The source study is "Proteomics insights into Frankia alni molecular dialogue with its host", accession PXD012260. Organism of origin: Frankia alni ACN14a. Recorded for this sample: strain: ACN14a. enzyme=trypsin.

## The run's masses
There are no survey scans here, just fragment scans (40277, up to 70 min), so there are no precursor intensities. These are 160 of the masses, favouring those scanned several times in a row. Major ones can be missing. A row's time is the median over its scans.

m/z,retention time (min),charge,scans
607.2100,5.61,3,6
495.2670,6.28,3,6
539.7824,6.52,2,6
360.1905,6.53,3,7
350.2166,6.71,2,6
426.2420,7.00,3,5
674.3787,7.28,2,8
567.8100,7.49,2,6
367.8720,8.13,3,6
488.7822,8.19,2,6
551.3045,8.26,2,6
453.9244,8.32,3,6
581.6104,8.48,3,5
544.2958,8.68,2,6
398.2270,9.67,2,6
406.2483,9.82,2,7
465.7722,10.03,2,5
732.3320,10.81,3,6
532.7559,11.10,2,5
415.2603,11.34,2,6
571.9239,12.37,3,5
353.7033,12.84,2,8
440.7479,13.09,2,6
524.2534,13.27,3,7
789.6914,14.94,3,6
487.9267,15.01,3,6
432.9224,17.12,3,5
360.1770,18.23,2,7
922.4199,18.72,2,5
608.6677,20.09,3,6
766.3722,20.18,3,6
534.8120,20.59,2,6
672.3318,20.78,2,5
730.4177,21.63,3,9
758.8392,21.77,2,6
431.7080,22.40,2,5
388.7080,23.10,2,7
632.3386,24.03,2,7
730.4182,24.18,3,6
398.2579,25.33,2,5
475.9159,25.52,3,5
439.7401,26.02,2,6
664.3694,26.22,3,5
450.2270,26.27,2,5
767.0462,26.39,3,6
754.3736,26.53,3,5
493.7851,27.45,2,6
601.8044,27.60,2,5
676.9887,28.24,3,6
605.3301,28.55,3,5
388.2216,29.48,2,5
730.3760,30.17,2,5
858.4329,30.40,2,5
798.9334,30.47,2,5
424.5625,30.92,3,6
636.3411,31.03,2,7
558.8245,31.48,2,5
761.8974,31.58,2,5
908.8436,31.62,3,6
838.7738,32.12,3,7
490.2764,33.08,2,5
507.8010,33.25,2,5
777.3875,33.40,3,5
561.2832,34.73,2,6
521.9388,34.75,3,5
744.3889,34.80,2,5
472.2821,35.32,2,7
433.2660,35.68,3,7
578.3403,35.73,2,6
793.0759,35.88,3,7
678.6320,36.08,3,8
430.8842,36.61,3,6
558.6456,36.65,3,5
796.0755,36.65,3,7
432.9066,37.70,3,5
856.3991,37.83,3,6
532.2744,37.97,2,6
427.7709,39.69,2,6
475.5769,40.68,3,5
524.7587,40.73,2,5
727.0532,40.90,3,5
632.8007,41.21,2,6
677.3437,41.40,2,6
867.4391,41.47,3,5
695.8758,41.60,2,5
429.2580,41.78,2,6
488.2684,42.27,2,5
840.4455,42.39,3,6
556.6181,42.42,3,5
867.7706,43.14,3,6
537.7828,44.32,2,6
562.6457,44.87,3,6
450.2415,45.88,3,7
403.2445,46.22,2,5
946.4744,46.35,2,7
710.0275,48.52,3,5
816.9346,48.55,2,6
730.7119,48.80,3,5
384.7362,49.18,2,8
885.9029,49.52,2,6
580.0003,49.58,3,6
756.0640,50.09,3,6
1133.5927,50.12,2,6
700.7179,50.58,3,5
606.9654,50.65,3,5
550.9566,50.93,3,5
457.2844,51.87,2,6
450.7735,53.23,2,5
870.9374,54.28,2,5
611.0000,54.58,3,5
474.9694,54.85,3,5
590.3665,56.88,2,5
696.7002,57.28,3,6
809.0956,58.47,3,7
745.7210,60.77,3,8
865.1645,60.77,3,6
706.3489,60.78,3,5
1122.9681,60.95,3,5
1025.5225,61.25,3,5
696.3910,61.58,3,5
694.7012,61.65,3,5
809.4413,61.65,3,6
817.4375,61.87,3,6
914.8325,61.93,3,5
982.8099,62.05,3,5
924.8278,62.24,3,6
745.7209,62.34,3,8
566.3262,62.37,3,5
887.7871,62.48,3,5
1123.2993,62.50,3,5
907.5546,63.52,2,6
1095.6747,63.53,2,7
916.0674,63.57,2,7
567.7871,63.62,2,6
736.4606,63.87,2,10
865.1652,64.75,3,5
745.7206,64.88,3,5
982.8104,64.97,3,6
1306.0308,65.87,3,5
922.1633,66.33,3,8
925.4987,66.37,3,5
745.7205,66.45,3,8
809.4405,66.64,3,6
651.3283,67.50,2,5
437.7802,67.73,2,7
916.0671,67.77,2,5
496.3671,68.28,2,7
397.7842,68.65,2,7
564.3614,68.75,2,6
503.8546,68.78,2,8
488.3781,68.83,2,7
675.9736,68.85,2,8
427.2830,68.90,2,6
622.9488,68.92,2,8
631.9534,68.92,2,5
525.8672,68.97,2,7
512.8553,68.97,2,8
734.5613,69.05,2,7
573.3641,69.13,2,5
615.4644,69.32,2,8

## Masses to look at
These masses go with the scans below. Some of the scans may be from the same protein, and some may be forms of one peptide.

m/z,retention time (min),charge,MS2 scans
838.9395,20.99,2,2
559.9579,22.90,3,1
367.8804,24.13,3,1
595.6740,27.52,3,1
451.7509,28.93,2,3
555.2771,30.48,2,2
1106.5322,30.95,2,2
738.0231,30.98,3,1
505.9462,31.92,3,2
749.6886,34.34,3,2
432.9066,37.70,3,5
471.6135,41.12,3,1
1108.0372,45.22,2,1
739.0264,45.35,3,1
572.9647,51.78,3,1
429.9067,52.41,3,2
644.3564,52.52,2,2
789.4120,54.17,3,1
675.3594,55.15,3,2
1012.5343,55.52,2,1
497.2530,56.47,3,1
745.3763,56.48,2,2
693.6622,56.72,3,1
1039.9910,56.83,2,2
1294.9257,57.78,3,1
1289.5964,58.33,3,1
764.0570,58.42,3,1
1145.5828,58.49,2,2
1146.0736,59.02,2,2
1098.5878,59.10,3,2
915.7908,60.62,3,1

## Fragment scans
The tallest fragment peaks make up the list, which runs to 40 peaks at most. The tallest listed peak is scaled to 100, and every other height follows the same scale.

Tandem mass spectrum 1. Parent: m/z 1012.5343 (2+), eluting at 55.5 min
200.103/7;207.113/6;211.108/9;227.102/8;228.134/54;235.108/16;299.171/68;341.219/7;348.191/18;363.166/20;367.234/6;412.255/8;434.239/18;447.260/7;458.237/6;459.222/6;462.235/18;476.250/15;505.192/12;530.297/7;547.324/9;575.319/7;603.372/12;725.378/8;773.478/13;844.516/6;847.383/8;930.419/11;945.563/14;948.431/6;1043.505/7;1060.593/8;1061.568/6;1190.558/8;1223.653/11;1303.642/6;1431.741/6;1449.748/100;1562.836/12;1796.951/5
Peptide: VQAYLPEYDTAGLTIEIK - confident
From: Isocitrate dehydrogenase [NADP] (icd, Q0RKL6)
Identified fragments:
200.103  internal QA
207.113  internal AY-28
211.108  b2-17
227.102  internal PE
228.134  b2
235.108  internal AY
299.171  b3
348.191  internal AYL
363.166  internal QAY
434.239  a4
462.235  b4
476.250  internal QAYL
505.192  internal PEYD
547.324  a5
575.319  b5
603.372  y5
725.378  y13(2+)
773.478  y7
844.516  y8
945.563  y9
1060.593  y10
1223.653  y11
1431.741  y13-18
1449.748  y13
1562.836  y14

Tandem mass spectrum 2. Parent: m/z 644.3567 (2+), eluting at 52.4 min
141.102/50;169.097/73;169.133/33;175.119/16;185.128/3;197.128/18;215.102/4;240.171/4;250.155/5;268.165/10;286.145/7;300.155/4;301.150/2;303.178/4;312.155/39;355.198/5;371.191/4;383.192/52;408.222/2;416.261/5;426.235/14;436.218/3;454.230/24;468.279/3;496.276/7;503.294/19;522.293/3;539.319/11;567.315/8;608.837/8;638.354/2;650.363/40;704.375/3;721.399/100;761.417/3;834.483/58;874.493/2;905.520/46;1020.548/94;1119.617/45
Peptide: APVDAIAFSLQR - confident
From: Isocitrate dehydrogenase [NADP] (icd, Q0RKL6)
Identified fragments:
141.102  a2
169.097  b2
169.133  internal PV-28
175.119  y1
185.128  internal AI
197.128  internal PV
215.102  internal VD
240.171  a3
250.155  b3-18
268.165  b3
300.155  internal DAI
303.178  y2
312.155  internal PVD
355.198  a4
371.191  internal DAIA
383.192  b4
416.261  y3
426.235  a5
436.218  b5-18
454.230  b5
496.276  internal PVDAI
503.294  y4
539.319  a6
567.315  b6
608.837  y11(2+)
638.354  b7
650.363  y5
704.375  y6-17
721.399  y6
834.483  y7
905.520  y8
1020.548  y9
1119.617  y10

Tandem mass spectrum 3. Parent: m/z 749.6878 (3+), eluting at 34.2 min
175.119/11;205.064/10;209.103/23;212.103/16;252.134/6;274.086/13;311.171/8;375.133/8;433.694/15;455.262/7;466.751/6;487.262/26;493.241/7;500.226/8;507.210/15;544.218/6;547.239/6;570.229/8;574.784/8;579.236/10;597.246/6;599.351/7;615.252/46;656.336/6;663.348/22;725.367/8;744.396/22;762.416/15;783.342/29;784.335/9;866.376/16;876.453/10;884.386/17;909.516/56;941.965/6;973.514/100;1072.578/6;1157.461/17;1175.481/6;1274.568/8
Peptide: AHGAYDPATM[+15.9949]GSVPNVGLM[+15.9949]AQK - confident
From: Isocitrate dehydrogenase [NADP] (icd, Q0RKL6)
Identified fragments:
205.064  internal M[+15.9949]G
209.103  b2
212.103  internal PN
311.171  internal VPN
433.694  b9-18(2+)
455.262  y9-64(2+)
487.262  y9(2+)
493.241  y4
500.226  b5
507.210  b10-18(2+)
579.236  b12-18(2+)
597.246  b6-18
599.351  y6-64
615.252  b6
663.348  y6
762.416  y7
783.342  b8
784.335  b16-17(2+)
866.376  b9-18
876.453  y8
884.386  b9
909.516  y9-64
973.514  y9
1072.578  y10
1157.461  b12-18
1175.481  b12

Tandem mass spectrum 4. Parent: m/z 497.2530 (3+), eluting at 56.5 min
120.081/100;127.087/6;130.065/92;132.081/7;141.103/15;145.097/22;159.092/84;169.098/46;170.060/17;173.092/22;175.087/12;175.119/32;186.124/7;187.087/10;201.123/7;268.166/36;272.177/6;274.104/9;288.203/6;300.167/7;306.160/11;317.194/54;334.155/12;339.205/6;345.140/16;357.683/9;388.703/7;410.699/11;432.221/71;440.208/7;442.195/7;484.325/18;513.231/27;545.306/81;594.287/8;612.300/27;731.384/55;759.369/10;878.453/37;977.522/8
Peptide: ATGDPAVFWLDAAR - confident
From: Isocitrate dehydrogenase [NADP] (icd, Q0RKL6)
Identified fragments:
120.081  imm. F
141.103  internal PA-28
145.097  a2
159.092  imm. W
169.098  internal PA
173.092  b2
175.119  y1
268.166  internal PAV
274.104  internal TGD
300.167  y3-17
306.160  internal FW-28
317.194  y3
334.155  internal FW
345.140  b4
357.683  y6-17(2+)
432.221  y4
442.195  b5
513.231  b6
545.306  y5
594.287  b7-18
612.300  b7
731.384  y6
759.369  b8
878.453  y7
977.522  y8

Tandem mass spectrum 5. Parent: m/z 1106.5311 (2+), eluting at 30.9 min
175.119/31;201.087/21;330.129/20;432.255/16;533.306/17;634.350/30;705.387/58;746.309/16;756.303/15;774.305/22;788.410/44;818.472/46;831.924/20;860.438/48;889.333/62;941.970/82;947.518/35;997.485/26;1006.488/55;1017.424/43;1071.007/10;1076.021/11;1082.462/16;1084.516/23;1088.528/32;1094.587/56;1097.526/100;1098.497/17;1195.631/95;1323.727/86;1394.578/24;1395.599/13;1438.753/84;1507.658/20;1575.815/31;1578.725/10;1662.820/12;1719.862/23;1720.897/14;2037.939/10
Peptide: AEEYGSHDKTFEIATTGTVR - confident
From: Isocitrate dehydrogenase [NADP] (icd, Q0RKL6)
Identified fragments:
175.119  y1
201.087  b2
330.129  b3
432.255  y4
533.306  y5
634.350  y6
705.387  y7
746.309  a7
756.303  b7-18
774.305  b7
788.410  y14(2+)
818.472  y8
831.924  y15(2+)
860.438  y16(2+)
889.333  b8
941.970  y17(2+)
947.518  y9
997.485  y18-18(2+)
1006.488  y18(2+)
1017.424  b9
1071.007  y19(2+)
1094.587  y10
1097.526  precursor-18(2+)
1195.631  y11
1323.727  y12
1394.578  b12
1438.753  y13
1507.658  b13
1575.815  y14
1578.725  b14
1719.862  y16
2037.939  b19

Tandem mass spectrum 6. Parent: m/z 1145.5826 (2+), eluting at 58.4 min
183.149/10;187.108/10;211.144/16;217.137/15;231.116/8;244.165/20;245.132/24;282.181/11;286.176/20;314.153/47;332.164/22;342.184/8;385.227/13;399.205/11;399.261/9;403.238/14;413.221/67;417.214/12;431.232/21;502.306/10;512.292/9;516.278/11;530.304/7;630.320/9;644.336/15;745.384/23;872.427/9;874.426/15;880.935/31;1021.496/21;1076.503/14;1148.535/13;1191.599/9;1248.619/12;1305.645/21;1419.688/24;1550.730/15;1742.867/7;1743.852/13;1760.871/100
Peptide: MLSVVPLMNGGGLFETGAGGSAPK - confident
From: Isocitrate dehydrogenase [NADP] (icd, Q0RKL6)
Identified fragments:
183.149  internal PL-28
187.108  internal SV
211.144  internal PL
217.137  a2
244.165  y2
245.132  b2
286.176  internal SVV
314.153  b3-18
332.164  b3
342.184  internal PLM
399.261  internal LSVV
403.238  a4
413.221  b4-18
431.232  b4
502.306  a5
512.292  b5-18
516.278  y6
530.304  b5
644.336  y8
745.384  y9
872.427  y19-17(2+)
874.426  y10
880.935  y19(2+)
1021.496  y11
1191.599  y13
1248.619  y14
1305.645  y15
1419.688  y16
1550.730  y17
1742.867  y19-18
1743.852  y19-17
1760.871  y19

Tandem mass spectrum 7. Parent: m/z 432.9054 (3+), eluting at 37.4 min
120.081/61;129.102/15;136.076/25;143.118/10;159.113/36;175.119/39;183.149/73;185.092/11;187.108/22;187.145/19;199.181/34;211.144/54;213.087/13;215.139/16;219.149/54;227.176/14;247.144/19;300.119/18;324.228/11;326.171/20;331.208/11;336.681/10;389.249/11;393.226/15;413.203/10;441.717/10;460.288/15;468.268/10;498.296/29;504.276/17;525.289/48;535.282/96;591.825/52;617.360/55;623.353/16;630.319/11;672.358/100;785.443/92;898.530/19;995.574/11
Peptide: VSDPIIFGHGVR - confident
From: Isocitrate dehydrogenase [NADP] (icd, Q0RKL6)
Identified fragments:
120.081  imm. F
159.113  a2
175.119  y1
183.149  internal PI-28
185.092  internal DP-28
187.108  b2
199.181  internal II-28
211.144  internal PI
213.087  internal DP
227.176  internal II
300.119  internal SDP
324.228  internal PII
326.171  internal DPI
331.208  y3
336.681  y6(2+)
393.226  y7(2+)
413.203  internal SDPI
468.268  y4
498.296  y9(2+)
525.289  y5
672.358  y6
785.443  y7
898.530  y8
995.574  y9

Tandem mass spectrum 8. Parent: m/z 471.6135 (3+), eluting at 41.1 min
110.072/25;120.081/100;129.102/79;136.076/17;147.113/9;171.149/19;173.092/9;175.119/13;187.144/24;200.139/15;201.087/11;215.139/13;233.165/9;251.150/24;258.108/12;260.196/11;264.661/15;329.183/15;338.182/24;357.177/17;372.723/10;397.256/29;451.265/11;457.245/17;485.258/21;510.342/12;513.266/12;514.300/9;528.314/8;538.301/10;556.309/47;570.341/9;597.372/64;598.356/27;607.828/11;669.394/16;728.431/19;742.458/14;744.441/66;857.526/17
Peptide: AKAEGVLFSLHLK - confident
From: Isocitrate dehydrogenase [NADP] (icd, Q0RKL6)
Identified fragments:
110.072  imm. H
120.081  imm. F
129.102  y1-18
147.113  y1
173.092  internal AE-28
200.139  b2
201.087  internal AE
251.150  internal LH
258.108  internal AEG
260.196  y2
329.183  internal KAE
338.182  internal SLH
357.177  internal AEGV
372.723  y6(2+)
397.256  y3
451.265  internal SLHL
457.245  b5
510.342  y4
528.314  a6
538.301  b6-18
556.309  b6
597.372  y5
669.394  b7
744.441  y6
857.526  y7

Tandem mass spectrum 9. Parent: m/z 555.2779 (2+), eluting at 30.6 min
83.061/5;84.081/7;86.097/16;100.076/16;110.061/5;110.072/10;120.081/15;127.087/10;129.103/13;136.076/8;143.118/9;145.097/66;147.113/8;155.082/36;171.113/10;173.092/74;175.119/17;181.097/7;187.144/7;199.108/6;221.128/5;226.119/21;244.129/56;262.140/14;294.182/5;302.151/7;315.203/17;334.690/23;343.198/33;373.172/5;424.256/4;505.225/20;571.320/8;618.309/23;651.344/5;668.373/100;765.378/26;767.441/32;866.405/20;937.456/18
Peptide: ATATFLNEDK - confident
From: Isocitrate dehydrogenase [NADP] (icd, Q0RKL6)
Identified fragments:
84.081  imm. K-17
86.097  imm. L/I
120.081  imm. F
129.103  y1-18
145.097  a2
147.113  y1
155.082  b2-18
173.092  b2
226.119  b3-18
244.129  b3
262.140  y2
373.172  y3-18
505.225  y4
618.309  y5
765.378  y6
937.456  y8
Probable co-eluting peptide: TAAVVPPVAER (2+, m/z 555.32): y1 175.119, b4 343.198, y5 571.320, y6 668.373, y7 767.441

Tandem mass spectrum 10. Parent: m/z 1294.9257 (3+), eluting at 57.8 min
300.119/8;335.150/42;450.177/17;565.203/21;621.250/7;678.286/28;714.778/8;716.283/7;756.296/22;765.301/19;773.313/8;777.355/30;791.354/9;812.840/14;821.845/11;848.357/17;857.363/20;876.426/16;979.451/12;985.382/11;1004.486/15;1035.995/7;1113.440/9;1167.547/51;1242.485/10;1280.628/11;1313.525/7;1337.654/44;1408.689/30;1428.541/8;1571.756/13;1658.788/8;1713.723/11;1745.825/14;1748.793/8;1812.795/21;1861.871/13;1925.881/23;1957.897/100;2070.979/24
Peptide: TSGHM[+15.9949]WGPDGAEADTLAVLPDSSYAGIYQVVIDDC[+57.0215]R - confident
From: Isocitrate dehydrogenase [NADP] (icd, Q0RKL6)
Identified fragments:
300.119  internal PDS
335.150  y2
450.177  y3
565.203  y4
621.250  internal PDSSYA
678.286  y5
714.778  b14(2+)
716.283  b6
756.296  b15-18(2+)
765.301  b15(2+)
777.355  y6
812.840  b16-18(2+)
821.845  b16(2+)
848.357  b17-18(2+)
857.363  b17(2+)
876.426  y7
979.451  y17(2+)
985.382  b9
1004.486  y8
1035.995  y18(2+)
1113.440  b11
1167.547  y9
1242.485  b12
1280.628  y10
1313.525  b13
1337.654  y11
1408.689  y12
1428.541  b14
1571.756  y13
1658.788  y14
1713.723  b17
1745.825  y15
1748.793  b18-64
1812.795  b18
1861.871  b19-64
1925.881  b19
1957.897  y17
2070.979  y18

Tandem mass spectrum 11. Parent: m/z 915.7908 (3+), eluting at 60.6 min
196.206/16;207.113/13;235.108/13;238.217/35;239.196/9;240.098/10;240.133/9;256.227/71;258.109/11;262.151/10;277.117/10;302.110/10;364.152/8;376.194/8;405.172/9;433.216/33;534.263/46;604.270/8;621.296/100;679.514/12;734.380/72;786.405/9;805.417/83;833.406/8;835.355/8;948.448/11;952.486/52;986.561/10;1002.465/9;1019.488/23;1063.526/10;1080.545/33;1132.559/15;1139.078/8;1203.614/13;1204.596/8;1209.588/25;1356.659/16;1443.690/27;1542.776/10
Peptide: WDSLGEFLALAVSFEQFALSTGNSR - confident
From: Isocitrate dehydrogenase [NADP] (icd, Q0RKL6)
Identified fragments:
207.113  internal SF-28
235.108  internal SF
240.098  internal EQ-18
258.109  internal EQ
262.151  y2
277.117  internal EF
364.152  internal SFE
376.194  y3
433.216  y4
534.263  y5
604.270  y6-17
621.296  y6
734.380  y7
786.405  y22(3+)
805.417  y8
948.448  b8
952.486  y9
1019.488  b9
1063.526  y10-17
1080.545  y10
1132.559  b10
1203.614  b11
1209.588  y11
1356.659  y12
1443.690  y13

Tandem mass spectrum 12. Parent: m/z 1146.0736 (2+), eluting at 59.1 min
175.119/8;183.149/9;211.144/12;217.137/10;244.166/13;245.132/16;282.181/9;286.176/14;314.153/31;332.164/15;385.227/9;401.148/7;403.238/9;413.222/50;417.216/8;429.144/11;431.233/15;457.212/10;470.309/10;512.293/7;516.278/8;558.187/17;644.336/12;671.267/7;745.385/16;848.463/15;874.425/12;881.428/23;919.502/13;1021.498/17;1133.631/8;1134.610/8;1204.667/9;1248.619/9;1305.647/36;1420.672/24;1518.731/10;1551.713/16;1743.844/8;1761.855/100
Compared with scan 6, this peptide measures about 0.98 Da heavier. Shared peaks include that scan's y2, y6, y8, y9, y10, y11, y14 and y15. Shifted by that mass, divided by the ion's charge: scan 6's y16 to 1420.672, y17 to 1551.713, y19 to 1761.855, y19(2+) to 881.428.
Peptide: MLSVVPLMN[+0.9840]GGGLFETGAGGSAPK - confident
From: Isocitrate dehydrogenase [NADP] (icd, Q0RKL6)
Identified fragments:
183.149  internal PL-28
211.144  internal PL
217.137  a2
244.166  y2
245.132  b2
286.176  internal SVV
314.153  b3-18
332.164  b3
403.238  a4
413.222  b4-18
431.233  b4
457.212  internal PLMN[+0.9840]
512.293  b5-18
516.278  y6
644.336  y8
745.385  y9
874.425  y10
881.428  y19(2+)
1021.498  y11
1248.619  y14
1305.647  y15
1420.672  y16
1551.713  y17
1743.844  y19-18
1761.855  y19

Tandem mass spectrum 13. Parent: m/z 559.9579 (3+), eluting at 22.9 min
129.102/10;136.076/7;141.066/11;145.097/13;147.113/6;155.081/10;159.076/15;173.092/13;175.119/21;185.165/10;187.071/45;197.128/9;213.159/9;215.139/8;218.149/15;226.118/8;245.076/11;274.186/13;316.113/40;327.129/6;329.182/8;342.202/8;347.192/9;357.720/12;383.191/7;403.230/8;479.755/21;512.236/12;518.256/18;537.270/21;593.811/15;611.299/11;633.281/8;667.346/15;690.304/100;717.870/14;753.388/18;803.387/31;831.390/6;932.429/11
Peptide: ATATFLN[+0.9840]EDKSPARR - confident
From: Isocitrate dehydrogenase [NADP] (icd, Q0RKL6)
Identified fragments:
145.097  a2
155.081  b2-18
173.092  b2
175.119  y1
226.118  b3-18
357.720  y6(2+)
479.755  y8(2+)
537.270  y9(2+)
593.811  y10(2+)
667.346  y11(2+)
717.870  y12(2+)
753.388  y13(2+)
831.390  b8-18

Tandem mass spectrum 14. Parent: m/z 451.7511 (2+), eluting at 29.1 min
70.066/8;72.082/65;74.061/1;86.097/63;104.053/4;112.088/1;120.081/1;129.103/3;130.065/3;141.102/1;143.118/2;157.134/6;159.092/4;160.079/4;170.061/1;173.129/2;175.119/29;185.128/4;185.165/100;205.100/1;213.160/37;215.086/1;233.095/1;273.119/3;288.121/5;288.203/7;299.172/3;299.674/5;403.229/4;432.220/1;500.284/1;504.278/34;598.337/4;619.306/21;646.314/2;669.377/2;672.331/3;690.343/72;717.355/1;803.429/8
Peptide: VLADTLDR - confident
From: Isocitrate dehydrogenase [NADP] (icd, Q0RKL6)
Identified fragments:
72.082  imm. V
74.061  imm. T
86.097  imm. L/I
112.088  imm. R-17
157.134  internal LA-28
175.119  y1
185.128  internal LA
185.165  a2
213.160  b2
273.119  y2-17
288.121  internal ADT
403.229  y3
504.278  y4
619.306  y5
672.331  y6-18
690.343  y6
803.429  y7

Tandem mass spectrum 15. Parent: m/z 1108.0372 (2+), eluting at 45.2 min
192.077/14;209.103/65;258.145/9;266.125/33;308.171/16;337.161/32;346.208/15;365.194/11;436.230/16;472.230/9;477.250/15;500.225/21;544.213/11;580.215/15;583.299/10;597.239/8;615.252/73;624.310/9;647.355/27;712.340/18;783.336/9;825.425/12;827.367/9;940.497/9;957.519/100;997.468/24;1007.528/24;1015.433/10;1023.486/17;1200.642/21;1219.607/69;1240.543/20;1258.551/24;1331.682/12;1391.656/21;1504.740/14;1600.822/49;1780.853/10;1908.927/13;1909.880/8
Compared with scan 3, this peptide measures about 31.98 Da lighter. The peaks in common include that scan's b2, b5, b6 and b8.
Peptide: AHGAYDPATMGSVPNVGLMAQK - confident
From: Isocitrate dehydrogenase [NADP] (icd, Q0RKL6)
Identified fragments:
209.103  b2
258.145  y2-17
266.125  b3
337.161  b4
346.208  y3
472.230  a5
477.250  y4
500.225  b5
597.239  b6-18
615.252  b6
647.355  y6
783.336  b8
940.497  y9-17
957.519  y9
1015.433  b10
1200.642  y12
1240.543  b13-18
1258.551  b13
1331.682  y13
1600.822  y16

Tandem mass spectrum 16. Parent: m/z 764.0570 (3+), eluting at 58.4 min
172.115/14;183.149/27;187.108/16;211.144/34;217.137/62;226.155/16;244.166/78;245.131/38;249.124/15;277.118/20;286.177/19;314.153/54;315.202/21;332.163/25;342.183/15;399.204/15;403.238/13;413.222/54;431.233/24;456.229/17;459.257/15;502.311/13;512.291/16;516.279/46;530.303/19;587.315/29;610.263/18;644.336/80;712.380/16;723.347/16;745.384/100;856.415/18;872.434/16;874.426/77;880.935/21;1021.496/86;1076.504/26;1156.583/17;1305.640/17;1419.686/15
The same neutral mass as scan 6, at another charge and at about the same time. Shared peaks include scan 6's y6, y8, y9, y10, y11, y15, y16 and y19(2+).
Peptide: MLSVVPLMNGGGLFETGAGGSAPK - confident
From: Isocitrate dehydrogenase [NADP] (icd, Q0RKL6)
Identified fragments:
183.149  internal PL-28
187.108  internal SV
211.144  internal PL
217.137  a2
226.155  y2-18
244.166  y2
245.131  b2
249.124  internal FE-28
277.118  internal FE
286.177  internal SVV
314.153  b3-18
315.202  y3
332.163  b3
342.183  internal PLM
403.238  a4
413.222  b4-18
431.233  b4
456.229  internal PLMN
459.257  y5
512.291  b5-18
516.279  y6
530.303  b5
587.315  y7
644.336  y8
745.384  y9
856.415  y10-18
874.426  y10
880.935  y19(2+)
1021.496  y11
1156.583  b12
1305.640  y15
1419.686  y16

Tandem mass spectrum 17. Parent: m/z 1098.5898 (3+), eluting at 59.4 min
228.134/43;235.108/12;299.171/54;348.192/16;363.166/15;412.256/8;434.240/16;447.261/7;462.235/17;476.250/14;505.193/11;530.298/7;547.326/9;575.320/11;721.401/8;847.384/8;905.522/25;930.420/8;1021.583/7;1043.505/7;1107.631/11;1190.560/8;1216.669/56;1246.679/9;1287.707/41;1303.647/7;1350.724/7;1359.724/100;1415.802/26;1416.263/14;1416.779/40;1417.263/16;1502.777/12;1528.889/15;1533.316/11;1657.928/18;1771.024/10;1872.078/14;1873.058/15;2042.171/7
Peptide: VQAYLPEYDTAGLTIEIKAPVDAIAFSLQR with an M+1 precursor - confident
From: Isocitrate dehydrogenase [NADP] (icd, Q0RKL6)
Identified fragments:
228.134  b2
235.108  internal AY
299.171  b3
348.192  internal AYL
363.166  internal QAY
434.240  a4
462.235  b4
476.250  internal QAYL
505.193  internal PEYD
547.326  a5
575.320  b5
721.401  y6
905.522  y8
1021.583  y19(2+)
1107.631  y21(2+)
1216.669  y11
1246.679  y23(2+)
1287.707  y12
1350.724  y25-18(2+)
1359.724  y25(2+)
1415.802  y13
1416.263  y26(2+)
1528.889  y14
1533.316  y28(2+)
1657.928  y15
1771.024  y16
1872.078  y17
2042.171  y19

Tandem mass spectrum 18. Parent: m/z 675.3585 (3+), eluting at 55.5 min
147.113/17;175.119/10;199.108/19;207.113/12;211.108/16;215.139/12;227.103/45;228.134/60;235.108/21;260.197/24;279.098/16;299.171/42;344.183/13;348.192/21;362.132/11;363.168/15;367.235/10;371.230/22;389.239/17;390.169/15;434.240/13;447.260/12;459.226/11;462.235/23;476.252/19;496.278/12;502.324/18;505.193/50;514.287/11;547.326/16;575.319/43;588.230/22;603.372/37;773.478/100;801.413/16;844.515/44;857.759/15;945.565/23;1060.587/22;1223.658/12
The same neutral mass as scan 1, in a different charge state and at about the same time. The peaks in common include scan 1's b4, b5, y5, y7, y8, y9, y10 and y11.
Peptide: VQAYLPEYDTAGLTIEIK - confident
From: Isocitrate dehydrogenase [NADP] (icd, Q0RKL6)
Identified fragments:
147.113  y1
199.108  internal PE-28
207.113  internal AY-28
211.108  b2-17
215.139  internal LT
227.103  internal PE
228.134  b2
235.108  internal AY
260.197  y2
279.098  internal YD
299.171  b3
344.183  internal TIE
348.192  internal AYL
363.168  internal QAY
371.230  y3-18
389.239  y3
390.169  internal PEY
434.240  a4
462.235  b4
476.252  internal QAYL
502.324  y4
505.193  internal PEYD
547.326  a5
575.319  b5
603.372  y5
773.478  y7
801.413  b7
844.515  y8
945.565  y9
1060.587  y10
1223.658  y11

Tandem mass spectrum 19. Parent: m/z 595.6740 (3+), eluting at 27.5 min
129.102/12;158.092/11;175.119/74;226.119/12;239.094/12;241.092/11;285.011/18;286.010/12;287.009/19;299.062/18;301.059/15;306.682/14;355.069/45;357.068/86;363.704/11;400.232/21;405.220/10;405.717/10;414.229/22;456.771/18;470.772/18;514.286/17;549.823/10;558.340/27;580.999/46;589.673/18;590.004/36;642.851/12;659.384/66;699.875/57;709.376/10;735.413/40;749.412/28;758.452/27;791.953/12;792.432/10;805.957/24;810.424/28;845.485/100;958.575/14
Peptide: IRRGENTISVTGNVLR - confident
From: Isocitrate dehydrogenase [NADP] (icd, Q0RKL6)
Identified fragments:
158.092  y1-17
175.119  y1
306.682  b5(2+)
363.704  b6(2+)
405.220  b7-18(2+)
405.717  b7-17(2+)
414.229  b7(2+)
470.772  b8(2+)
514.286  b9(2+)
558.340  y5
589.673  precursor-18(3+)
590.004  precursor-17(3+)
642.851  b12(2+)
659.384  y6
699.875  b13(2+)
709.376  b6-17
749.412  b14(2+)
758.452  y7
805.957  b15(2+)
810.424  b7-17
845.485  y8
958.575  y9

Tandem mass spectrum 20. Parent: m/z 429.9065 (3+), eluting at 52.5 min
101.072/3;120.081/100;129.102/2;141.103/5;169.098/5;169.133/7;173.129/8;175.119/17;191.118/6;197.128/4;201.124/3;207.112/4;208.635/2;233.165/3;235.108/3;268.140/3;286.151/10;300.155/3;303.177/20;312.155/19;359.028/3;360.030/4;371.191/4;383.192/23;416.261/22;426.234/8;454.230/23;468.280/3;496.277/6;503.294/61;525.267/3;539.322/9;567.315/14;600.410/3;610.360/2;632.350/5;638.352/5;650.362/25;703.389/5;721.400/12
The same neutral mass as scan 2, in a different charge state and at about the same time. The peaks in common include that scan's b6, b7, y1, y2, y3, y4, y5 and y6.
Peptide: APVDAIAFSLQR - confident
From: Isocitrate dehydrogenase [NADP] (icd, Q0RKL6)
Identified fragments:
101.072  imm. Q
120.081  imm. F
141.103  a2
169.098  b2
169.133  internal PV-28
173.129  internal SL-28
175.119  y1
197.128  internal PV
201.124  internal SL
207.112  internal FS-28
208.635  y3(2+)
235.108  internal FS
286.151  y2-17
300.155  internal DAI
303.177  y2
312.155  internal PVD
371.191  internal DAIA
383.192  b4
416.261  y3
426.234  a5
454.230  b5
496.277  internal PVDAI
503.294  y4
539.322  a6
567.315  b6
610.360  a7
632.350  y5-18
638.352  b7
650.362  y5
703.389  y6-18
721.400  y6

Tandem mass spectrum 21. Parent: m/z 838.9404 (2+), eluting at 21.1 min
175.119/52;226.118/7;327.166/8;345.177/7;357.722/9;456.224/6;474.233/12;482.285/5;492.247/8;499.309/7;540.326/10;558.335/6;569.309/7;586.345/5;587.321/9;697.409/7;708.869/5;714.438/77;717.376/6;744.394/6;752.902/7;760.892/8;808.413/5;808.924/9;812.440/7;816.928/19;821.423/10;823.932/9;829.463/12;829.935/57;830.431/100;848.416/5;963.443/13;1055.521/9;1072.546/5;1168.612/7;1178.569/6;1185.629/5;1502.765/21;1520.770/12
Relative to scan 13, the neutral mass is about 0.99 Da lighter. The peaks in common include that scan's y1. Moved by the same mass, divided by the ion's charge: that scan's y12(2+) to 717.376, y13(2+) to 752.902.
Peptide: ATATFLNEDKSPARR - confident
From: Isocitrate dehydrogenase [NADP] (icd, Q0RKL6)
Identified fragments:
175.119  y1
226.118  b3-18
327.166  b4-18
345.177  b4
474.233  b5-18
482.285  y4-17
492.247  b5
499.309  y4
569.309  y5-17
586.345  y5
587.321  b6-18
697.409  y6-17
708.869  y12-17(2+)
714.438  y6
717.376  y12(2+)
744.394  y13-17(2+)
752.902  y13(2+)
812.440  y7-17
829.463  y7
829.935  precursor-18(2+)
830.431  precursor-17(2+)
848.416  b8
963.443  b9
1055.521  y9-17
1072.546  y9
1168.612  y10-17
1178.569  b11
1185.629  y10
1502.765  b14

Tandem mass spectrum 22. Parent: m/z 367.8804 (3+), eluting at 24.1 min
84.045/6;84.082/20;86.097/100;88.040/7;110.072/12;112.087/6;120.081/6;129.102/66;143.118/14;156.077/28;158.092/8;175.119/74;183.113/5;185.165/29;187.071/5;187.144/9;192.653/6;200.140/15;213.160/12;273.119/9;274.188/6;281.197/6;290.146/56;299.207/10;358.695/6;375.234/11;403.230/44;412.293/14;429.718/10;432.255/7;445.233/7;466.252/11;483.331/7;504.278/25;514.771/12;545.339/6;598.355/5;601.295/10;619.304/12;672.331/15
Compared with scan 14, this peptide measures about 199.13 Da heavier. The peaks in common include scan 14's y1, y3, y4 and y5. Shifted by that mass: scan 14's b2 to 412.293 (b4 here).
Peptide: AKVLADTLDR - confident
From: Isocitrate dehydrogenase [NADP] (icd, Q0RKL6)
Identified fragments:
84.082  imm. K-17
86.097  imm. L/I
88.040  imm. D
112.087  imm. R-17
158.092  y1-17
175.119  y1
183.113  b2-17
185.165  internal VL-28
187.071  internal AD
200.140  b2
213.160  internal VL
273.119  y2-17
281.197  b3-18
290.146  y2
299.207  b3
403.230  y3
412.293  b4
483.331  b5
504.278  y4
598.355  b6
601.295  y5-18
619.304  y5
672.331  y6-18

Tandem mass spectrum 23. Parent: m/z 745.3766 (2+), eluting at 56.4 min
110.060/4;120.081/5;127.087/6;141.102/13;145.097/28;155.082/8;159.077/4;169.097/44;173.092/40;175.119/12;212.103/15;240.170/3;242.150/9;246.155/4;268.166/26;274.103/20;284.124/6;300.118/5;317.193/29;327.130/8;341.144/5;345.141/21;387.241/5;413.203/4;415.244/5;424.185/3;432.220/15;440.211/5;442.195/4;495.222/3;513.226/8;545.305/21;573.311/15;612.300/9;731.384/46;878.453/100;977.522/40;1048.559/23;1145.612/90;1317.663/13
The same neutral mass as scan 4, in a different charge state and at about the same time. Recurring here: scan 4's b7, y1, y3, y4, y5, y6, y7 and y8.
Peptide: ATGDPAVFWLDAAR - confident
From: Isocitrate dehydrogenase [NADP] (icd, Q0RKL6)
Identified fragments:
120.081  imm. F
141.102  internal PA-28
145.097  a2
155.082  b2-18
159.077  internal TG
169.097  internal PA
173.092  b2
175.119  y1
212.103  b3-18
246.155  y2
268.166  internal PAV
274.103  internal TGD
284.124  internal DPA
317.193  y3
327.130  b4-18
341.144  internal GDPA
345.141  b4
424.185  b5-18
432.220  y4
442.195  b5
495.222  b6-18
513.226  b6
545.305  y5
573.311  y10(2+)
612.300  b7
731.384  y6
878.453  y7
977.522  y8
1048.559  y9
1145.612  y10
1317.663  y12

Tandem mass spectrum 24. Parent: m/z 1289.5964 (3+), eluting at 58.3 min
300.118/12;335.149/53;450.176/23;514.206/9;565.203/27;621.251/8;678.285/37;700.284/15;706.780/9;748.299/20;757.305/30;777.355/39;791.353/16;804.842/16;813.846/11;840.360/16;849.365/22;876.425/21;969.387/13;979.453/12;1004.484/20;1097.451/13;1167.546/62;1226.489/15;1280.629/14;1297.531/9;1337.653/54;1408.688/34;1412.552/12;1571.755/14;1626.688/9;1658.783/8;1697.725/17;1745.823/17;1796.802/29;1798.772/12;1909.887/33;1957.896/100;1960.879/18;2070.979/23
Relative to scan 10, the neutral mass is about 15.99 Da lighter. The peaks in common include scan 10's y11, y12, y13, y14, y15, y17, y17(2+) and y18. Moved by the same mass: scan 10's b6 to 700.284, b9 to 969.387, b11 to 1097.451, b12 to 1226.489, b13 to 1297.531.
Peptide: TSGHMWGPDGAEADTLAVLPDSSYAGIYQVVIDDC[+57.0215]R - confident
From: Isocitrate dehydrogenase [NADP] (icd, Q0RKL6)
Identified fragments:
300.118  internal PDS
335.149  y2
450.176  y3
514.206  b5
565.203  y4
621.251  internal PDSSYA
678.285  y5
700.284  b6
706.780  b14(2+)
748.299  b15-18(2+)
757.305  b7
777.355  y6
804.842  b16-18(2+)
813.846  b16(2+)
840.360  b17-18(2+)
849.365  b17(2+)
876.425  y7
969.387  b9
979.453  y17(2+)
1004.484  y8
1097.451  b11
1167.546  y9
1226.489  b12
1280.629  y10
1297.531  b13
1337.653  y11
1408.688  y12
1412.552  b14
1571.755  y13
1626.688  b16
1658.783  y14
1697.725  b17
1745.823  y15
1796.802  b18
1909.887  b19
1957.896  y17
2070.979  y18

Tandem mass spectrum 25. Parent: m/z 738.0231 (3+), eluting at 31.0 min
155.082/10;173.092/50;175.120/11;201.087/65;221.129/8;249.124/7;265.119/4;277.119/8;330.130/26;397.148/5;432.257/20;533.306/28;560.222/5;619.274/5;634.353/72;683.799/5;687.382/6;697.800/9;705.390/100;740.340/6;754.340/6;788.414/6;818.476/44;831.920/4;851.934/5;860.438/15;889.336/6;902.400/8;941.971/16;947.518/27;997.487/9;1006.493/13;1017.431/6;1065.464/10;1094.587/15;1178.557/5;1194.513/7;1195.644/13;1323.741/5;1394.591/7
The same neutral mass as scan 5, at another charge and at about the same time. Recurring here: that scan's y9, y10, y11, y12, y14(2+), y16(2+), y17(2+) and y18(2+).
Peptide: AEEYGSHDKTFEIATTGTVR - confident
From: Isocitrate dehydrogenase [NADP] (icd, Q0RKL6)
Identified fragments:
173.092  a2
175.120  y1
201.087  b2
221.129  internal TF-28
249.124  internal TF
277.119  internal FE
330.130  b3
397.148  internal GSHD
432.257  y4
533.306  y5
634.353  y6
687.382  y7-18
697.800  b12(2+)
705.390  y7
754.340  b13(2+)
788.414  y14(2+)
818.476  y8
851.934  y16-17(2+)
860.438  y16(2+)
889.336  b8
941.971  y17(2+)
947.518  y9
997.487  y18-18(2+)
1006.493  y18(2+)
1017.431  b9
1094.587  y10
1195.644  y11
1323.741  y12
1394.591  b12

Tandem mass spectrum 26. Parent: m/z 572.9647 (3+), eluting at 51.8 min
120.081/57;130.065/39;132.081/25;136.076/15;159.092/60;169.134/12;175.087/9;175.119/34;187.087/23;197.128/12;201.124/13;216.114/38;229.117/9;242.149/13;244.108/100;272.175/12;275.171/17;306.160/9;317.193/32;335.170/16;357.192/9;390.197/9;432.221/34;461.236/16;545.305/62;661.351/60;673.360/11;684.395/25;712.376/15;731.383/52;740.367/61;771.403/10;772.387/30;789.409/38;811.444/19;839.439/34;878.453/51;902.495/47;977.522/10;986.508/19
Against scan 23, the neutral mass is about 227.13 Da heavier. Recurring here: that scan's y1, y3, y4, y5, y6, y7 and y8. Shifted by that mass: scan 23's b6 to 740.367 (b8 here), b7 to 839.439 (b9 here).
Peptide: ARATGDPAVFWLDAAR - confident
From: Isocitrate dehydrogenase [NADP] (icd, Q0RKL6)
Identified fragments:
120.081  imm. F
159.092  imm. W
175.119  y1
201.124  internal LD-28
229.117  internal LD
317.193  y3
335.170  b7(2+)
357.192  y6-18(2+)
432.221  y4
545.305  y5
712.376  a8
731.383  y6
740.367  b8
811.444  a9
839.439  b9
878.453  y7
977.522  y8
986.508  b10

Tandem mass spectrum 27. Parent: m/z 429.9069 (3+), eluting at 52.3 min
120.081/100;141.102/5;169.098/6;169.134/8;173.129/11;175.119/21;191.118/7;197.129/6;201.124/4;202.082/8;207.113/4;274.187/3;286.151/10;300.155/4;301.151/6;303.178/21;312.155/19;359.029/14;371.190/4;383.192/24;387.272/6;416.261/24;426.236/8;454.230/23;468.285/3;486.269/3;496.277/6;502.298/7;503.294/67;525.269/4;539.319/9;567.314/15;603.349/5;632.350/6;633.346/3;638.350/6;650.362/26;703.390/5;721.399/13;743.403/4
The same neutral mass as scan 2, at another charge and at about the same time. Recurring here: that scan's b6, b7, y1, y2, y3, y4, y5 and y6.
Peptide: APVDAIAFSLQR - confident
From: Isocitrate dehydrogenase [NADP] (icd, Q0RKL6)
Identified fragments:
120.081  imm. F
141.102  a2
169.098  b2
169.134  internal PV-28
173.129  internal SL-28
175.119  y1
197.129  internal PV
201.124  internal SL
286.151  y2-17
300.155  internal DAI
303.178  y2
312.155  internal PVD
371.190  internal DAIA
383.192  b4
416.261  y3
426.236  a5
454.230  b5
486.269  y4-17
496.277  internal PVDAI
503.294  y4
539.319  a6
567.314  b6
632.350  y5-18
638.350  b7
650.362  y5
703.390  y6-18
721.399  y6

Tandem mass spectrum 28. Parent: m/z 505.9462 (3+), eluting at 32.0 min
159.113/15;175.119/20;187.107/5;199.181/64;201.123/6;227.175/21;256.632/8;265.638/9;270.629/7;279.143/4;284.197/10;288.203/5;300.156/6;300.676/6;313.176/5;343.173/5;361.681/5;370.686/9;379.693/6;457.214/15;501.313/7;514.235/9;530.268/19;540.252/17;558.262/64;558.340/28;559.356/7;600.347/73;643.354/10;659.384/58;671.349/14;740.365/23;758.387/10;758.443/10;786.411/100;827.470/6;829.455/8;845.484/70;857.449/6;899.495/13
Relative to scan 19, this peptide measures about 269.18 Da lighter. The peaks in common include that scan's y1, y5, y6, y7 and y8. Shifted by that mass, divided by the ion's charge: that scan's b9(2+) to 379.693 (b7(2+) here).
Peptide: RGENTISVTGNVLR - confident
From: Isocitrate dehydrogenase [NADP] (icd, Q0RKL6)
Identified fragments:
159.113  internal SV-28
175.119  y1
187.107  internal SV
201.123  internal IS
270.629  b5-18(2+)
288.203  y2
343.173  b3
370.686  b7-18(2+)
379.693  b7(2+)
457.214  b4
501.313  y4
530.268  a5
540.252  b5-18
558.262  b5
558.340  y5
643.354  a6
659.384  y6
671.349  b6
740.365  b7-18
758.387  b7
758.443  y7
827.470  y8-18
829.455  a8
845.484  y8
857.449  b8
Probable co-eluting peptide: IIGEPGTGLR (2+, m/z 506.79): b2 227.175, b3 284.197, y6 600.347, y8 786.411, y9 899.495

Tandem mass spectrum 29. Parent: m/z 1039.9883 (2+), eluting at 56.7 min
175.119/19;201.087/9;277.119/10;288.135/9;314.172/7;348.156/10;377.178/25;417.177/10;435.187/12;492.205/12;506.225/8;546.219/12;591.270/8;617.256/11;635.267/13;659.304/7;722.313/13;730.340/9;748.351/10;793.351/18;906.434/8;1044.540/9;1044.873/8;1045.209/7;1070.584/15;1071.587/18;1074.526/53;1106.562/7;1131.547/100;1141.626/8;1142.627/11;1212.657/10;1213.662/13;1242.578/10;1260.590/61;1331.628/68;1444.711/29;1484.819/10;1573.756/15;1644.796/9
Peptide: ASFEAELAEGPALAMVDSDR - confident
From: Isocitrate dehydrogenase [NADP] (icd, Q0RKL6)
Identified fragments:
175.119  y1
201.087  internal EA
277.119  internal FE
288.135  b3-18
314.172  internal AEL
348.156  internal FEA
377.178  y3
417.177  b4-18
435.187  b4
492.205  y4
506.225  b5
591.270  y5
617.256  b6-18
635.267  b6
722.313  y6
730.340  b7-18
748.351  b7
793.351  y7
906.434  y8
1074.526  y10
1131.547  y11
1242.578  y12-18
1260.590  y12
1331.628  y13
1444.711  y14
1573.756  y15
1644.796  y16

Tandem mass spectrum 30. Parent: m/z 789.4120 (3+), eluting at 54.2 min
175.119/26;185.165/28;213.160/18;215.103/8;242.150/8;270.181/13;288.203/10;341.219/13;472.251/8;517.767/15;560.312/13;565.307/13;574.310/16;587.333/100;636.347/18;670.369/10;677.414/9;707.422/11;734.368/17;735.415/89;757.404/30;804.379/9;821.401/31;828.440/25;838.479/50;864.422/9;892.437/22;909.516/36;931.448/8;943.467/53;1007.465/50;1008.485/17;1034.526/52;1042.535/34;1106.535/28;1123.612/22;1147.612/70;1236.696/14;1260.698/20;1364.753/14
Peptide: GITNLHVPSDIIVDASM[+15.9949]PAMIR - confident
From: Isocitrate dehydrogenase [NADP] (icd, Q0RKL6)
Identified fragments:
175.119  y1
185.165  internal IV-28
213.160  internal IV
215.103  internal VD
288.203  y2
517.767  b10(2+)
565.307  b11-18(2+)
574.310  b11(2+)
587.333  y5
636.347  b6
670.369  y6-64
707.422  a7
734.368  y6
735.415  b7
757.404  y7-64
804.379  y7-17
821.401  y7
828.440  y8-64
892.437  y8
943.467  y9-64
1007.465  y9
1034.526  b10
1042.535  y10-64
1106.535  y10
1147.612  b11
1260.698  b12

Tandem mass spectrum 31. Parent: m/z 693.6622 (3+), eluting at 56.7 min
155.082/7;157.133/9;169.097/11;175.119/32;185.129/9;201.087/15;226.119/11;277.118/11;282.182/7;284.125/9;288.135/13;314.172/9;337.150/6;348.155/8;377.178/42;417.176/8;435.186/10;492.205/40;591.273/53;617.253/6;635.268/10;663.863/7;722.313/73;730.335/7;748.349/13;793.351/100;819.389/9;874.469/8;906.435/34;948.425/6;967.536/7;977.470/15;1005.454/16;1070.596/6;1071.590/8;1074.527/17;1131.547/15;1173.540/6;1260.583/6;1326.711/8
Same neutral mass as scan 29, in a different charge state and at about the same time. Recurring here: scan 29's y4, y5, y6, y7, y8, y10, y11 and y12.
Peptide: ASFEAELAEGPALAMVDSDR - confident
From: Isocitrate dehydrogenase [NADP] (icd, Q0RKL6)
Identified fragments:
155.082  internal GP
157.133  internal LA-28
169.097  internal PA
175.119  y1
185.129  internal LA
201.087  internal EA
226.119  internal GPA
277.118  internal FE
282.182  internal PAL
284.125  internal EGP
288.135  b3-18
314.172  internal AEL
348.155  internal FEA
377.178  y3
417.176  b4-18
435.186  b4
492.205  y4
591.273  y5
617.253  b6-18
635.268  b6
722.313  y6
730.335  b7-18
748.349  b7
793.351  y7
819.389  b8
906.435  y8
948.425  b9
977.470  y9
1005.454  b10
1074.527  y10
1131.547  y11
1173.540  b12
1260.583  y12

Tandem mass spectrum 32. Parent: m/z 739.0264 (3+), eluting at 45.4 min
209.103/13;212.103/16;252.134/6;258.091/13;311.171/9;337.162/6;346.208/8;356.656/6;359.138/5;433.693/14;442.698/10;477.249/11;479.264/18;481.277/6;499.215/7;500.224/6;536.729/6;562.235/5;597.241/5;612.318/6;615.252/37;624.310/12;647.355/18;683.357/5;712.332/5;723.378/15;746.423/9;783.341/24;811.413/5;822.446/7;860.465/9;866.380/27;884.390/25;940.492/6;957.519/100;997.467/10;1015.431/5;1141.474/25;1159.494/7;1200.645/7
The same neutral mass as scan 15, in a different charge state and at about the same time. The peaks in common include scan 15's b6, b8, b10, y3, y4, y6, y9 and y12.
Peptide: AHGAYDPATMGSVPNVGLMAQK - confident
From: Isocitrate dehydrogenase [NADP] (icd, Q0RKL6)
Identified fragments:
209.103  b2
212.103  internal PN
311.171  internal VPN
337.162  b4
346.208  y3
356.656  b7(2+)
433.693  b9-18(2+)
442.698  b9(2+)
477.249  y4
479.264  y9(2+)
481.277  internal PNVGL
499.215  b10-18(2+)
500.224  b5
536.729  b11(2+)
597.241  b6-18
612.318  internal PNVGLM
615.252  b6
647.355  y6
746.423  y7
783.341  b8
860.465  y8
866.380  b9-18
884.390  b9
940.492  y9-17
957.519  y9
1015.431  b10
1141.474  b12-18
1159.494  b12
1200.645  y12

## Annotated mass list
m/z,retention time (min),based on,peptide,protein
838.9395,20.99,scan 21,ATATFLNEDKSPARR,icd
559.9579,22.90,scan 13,ATATFLN[+0.9840]EDKSPARR,icd
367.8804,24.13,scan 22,AKVLADTLDR,icd
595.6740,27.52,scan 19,IRRGENTISVTGNVLR,icd
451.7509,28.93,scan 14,VLADTLDR,icd
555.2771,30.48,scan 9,ATATFLNEDK,icd
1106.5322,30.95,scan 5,AEEYGSHDKTFEIATTGTVR,icd
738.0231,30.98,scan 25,AEEYGSHDKTFEIATTGTVR,icd
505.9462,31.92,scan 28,RGENTISVTGNVLR,icd
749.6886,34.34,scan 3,AHGAYDPATM[+15.9949]GSVPNVGLM[+15.9949]AQK,icd
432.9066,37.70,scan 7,VSDPIIFGHGVR,icd
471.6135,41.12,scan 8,AKAEGVLFSLHLK,icd
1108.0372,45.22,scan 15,AHGAYDPATMGSVPNVGLMAQK,icd
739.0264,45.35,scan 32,AHGAYDPATMGSVPNVGLMAQK,icd
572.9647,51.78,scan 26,ARATGDPAVFWLDAAR,icd
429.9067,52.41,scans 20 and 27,APVDAIAFSLQR,icd
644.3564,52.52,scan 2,APVDAIAFSLQR,icd
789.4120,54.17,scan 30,GITNLHVPSDIIVDASM[+15.9949]PAMIR,icd
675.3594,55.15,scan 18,VQAYLPEYDTAGLTIEIK,icd
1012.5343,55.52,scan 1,VQAYLPEYDTAGLTIEIK,icd
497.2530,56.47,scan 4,ATGDPAVFWLDAAR,icd
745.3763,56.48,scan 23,ATGDPAVFWLDAAR,icd
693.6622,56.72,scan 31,ASFEAELAEGPALAMVDSDR,icd
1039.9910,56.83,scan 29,ASFEAELAEGPALAMVDSDR,icd
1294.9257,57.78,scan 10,TSGHM[+15.9949]WGPDGAEADTLAVLPDSSYAGIYQVVIDDC[+57.0215]R,icd
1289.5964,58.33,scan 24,TSGHMWGPDGAEADTLAVLPDSSYAGIYQVVIDDC[+57.0215]R,icd
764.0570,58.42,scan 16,MLSVVPLMNGGGLFETGAGGSAPK,icd
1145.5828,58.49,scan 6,MLSVVPLMNGGGLFETGAGGSAPK,icd
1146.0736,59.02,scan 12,MLSVVPLMN[+0.9840]GGGLFETGAGGSAPK,icd
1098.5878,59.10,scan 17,VQAYLPEYDTAGLTIEIKAPVDAIAFSLQR with an M+1 precursor,icd
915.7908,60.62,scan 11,WDSLGEFLALAVSFEQFALSTGNSR,icd

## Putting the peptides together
- Scans 1, 2, 3, 4, 5, 6, 7, 8, 9, 10, 11, 12, 13, 14, 15, 16, 17, 18, 19, 20, 21, 22, 23, 24, 25, 26, 27, 28, 29, 30, 31 and 32: 20 peptides of Isocitrate dehydrogenase [NADP] (icd, Q0RKL6). These scans cover residues 243-255, 261-272, 315-434, 475-490, 500-545, 563-586 and 599-648 of its 739 residues.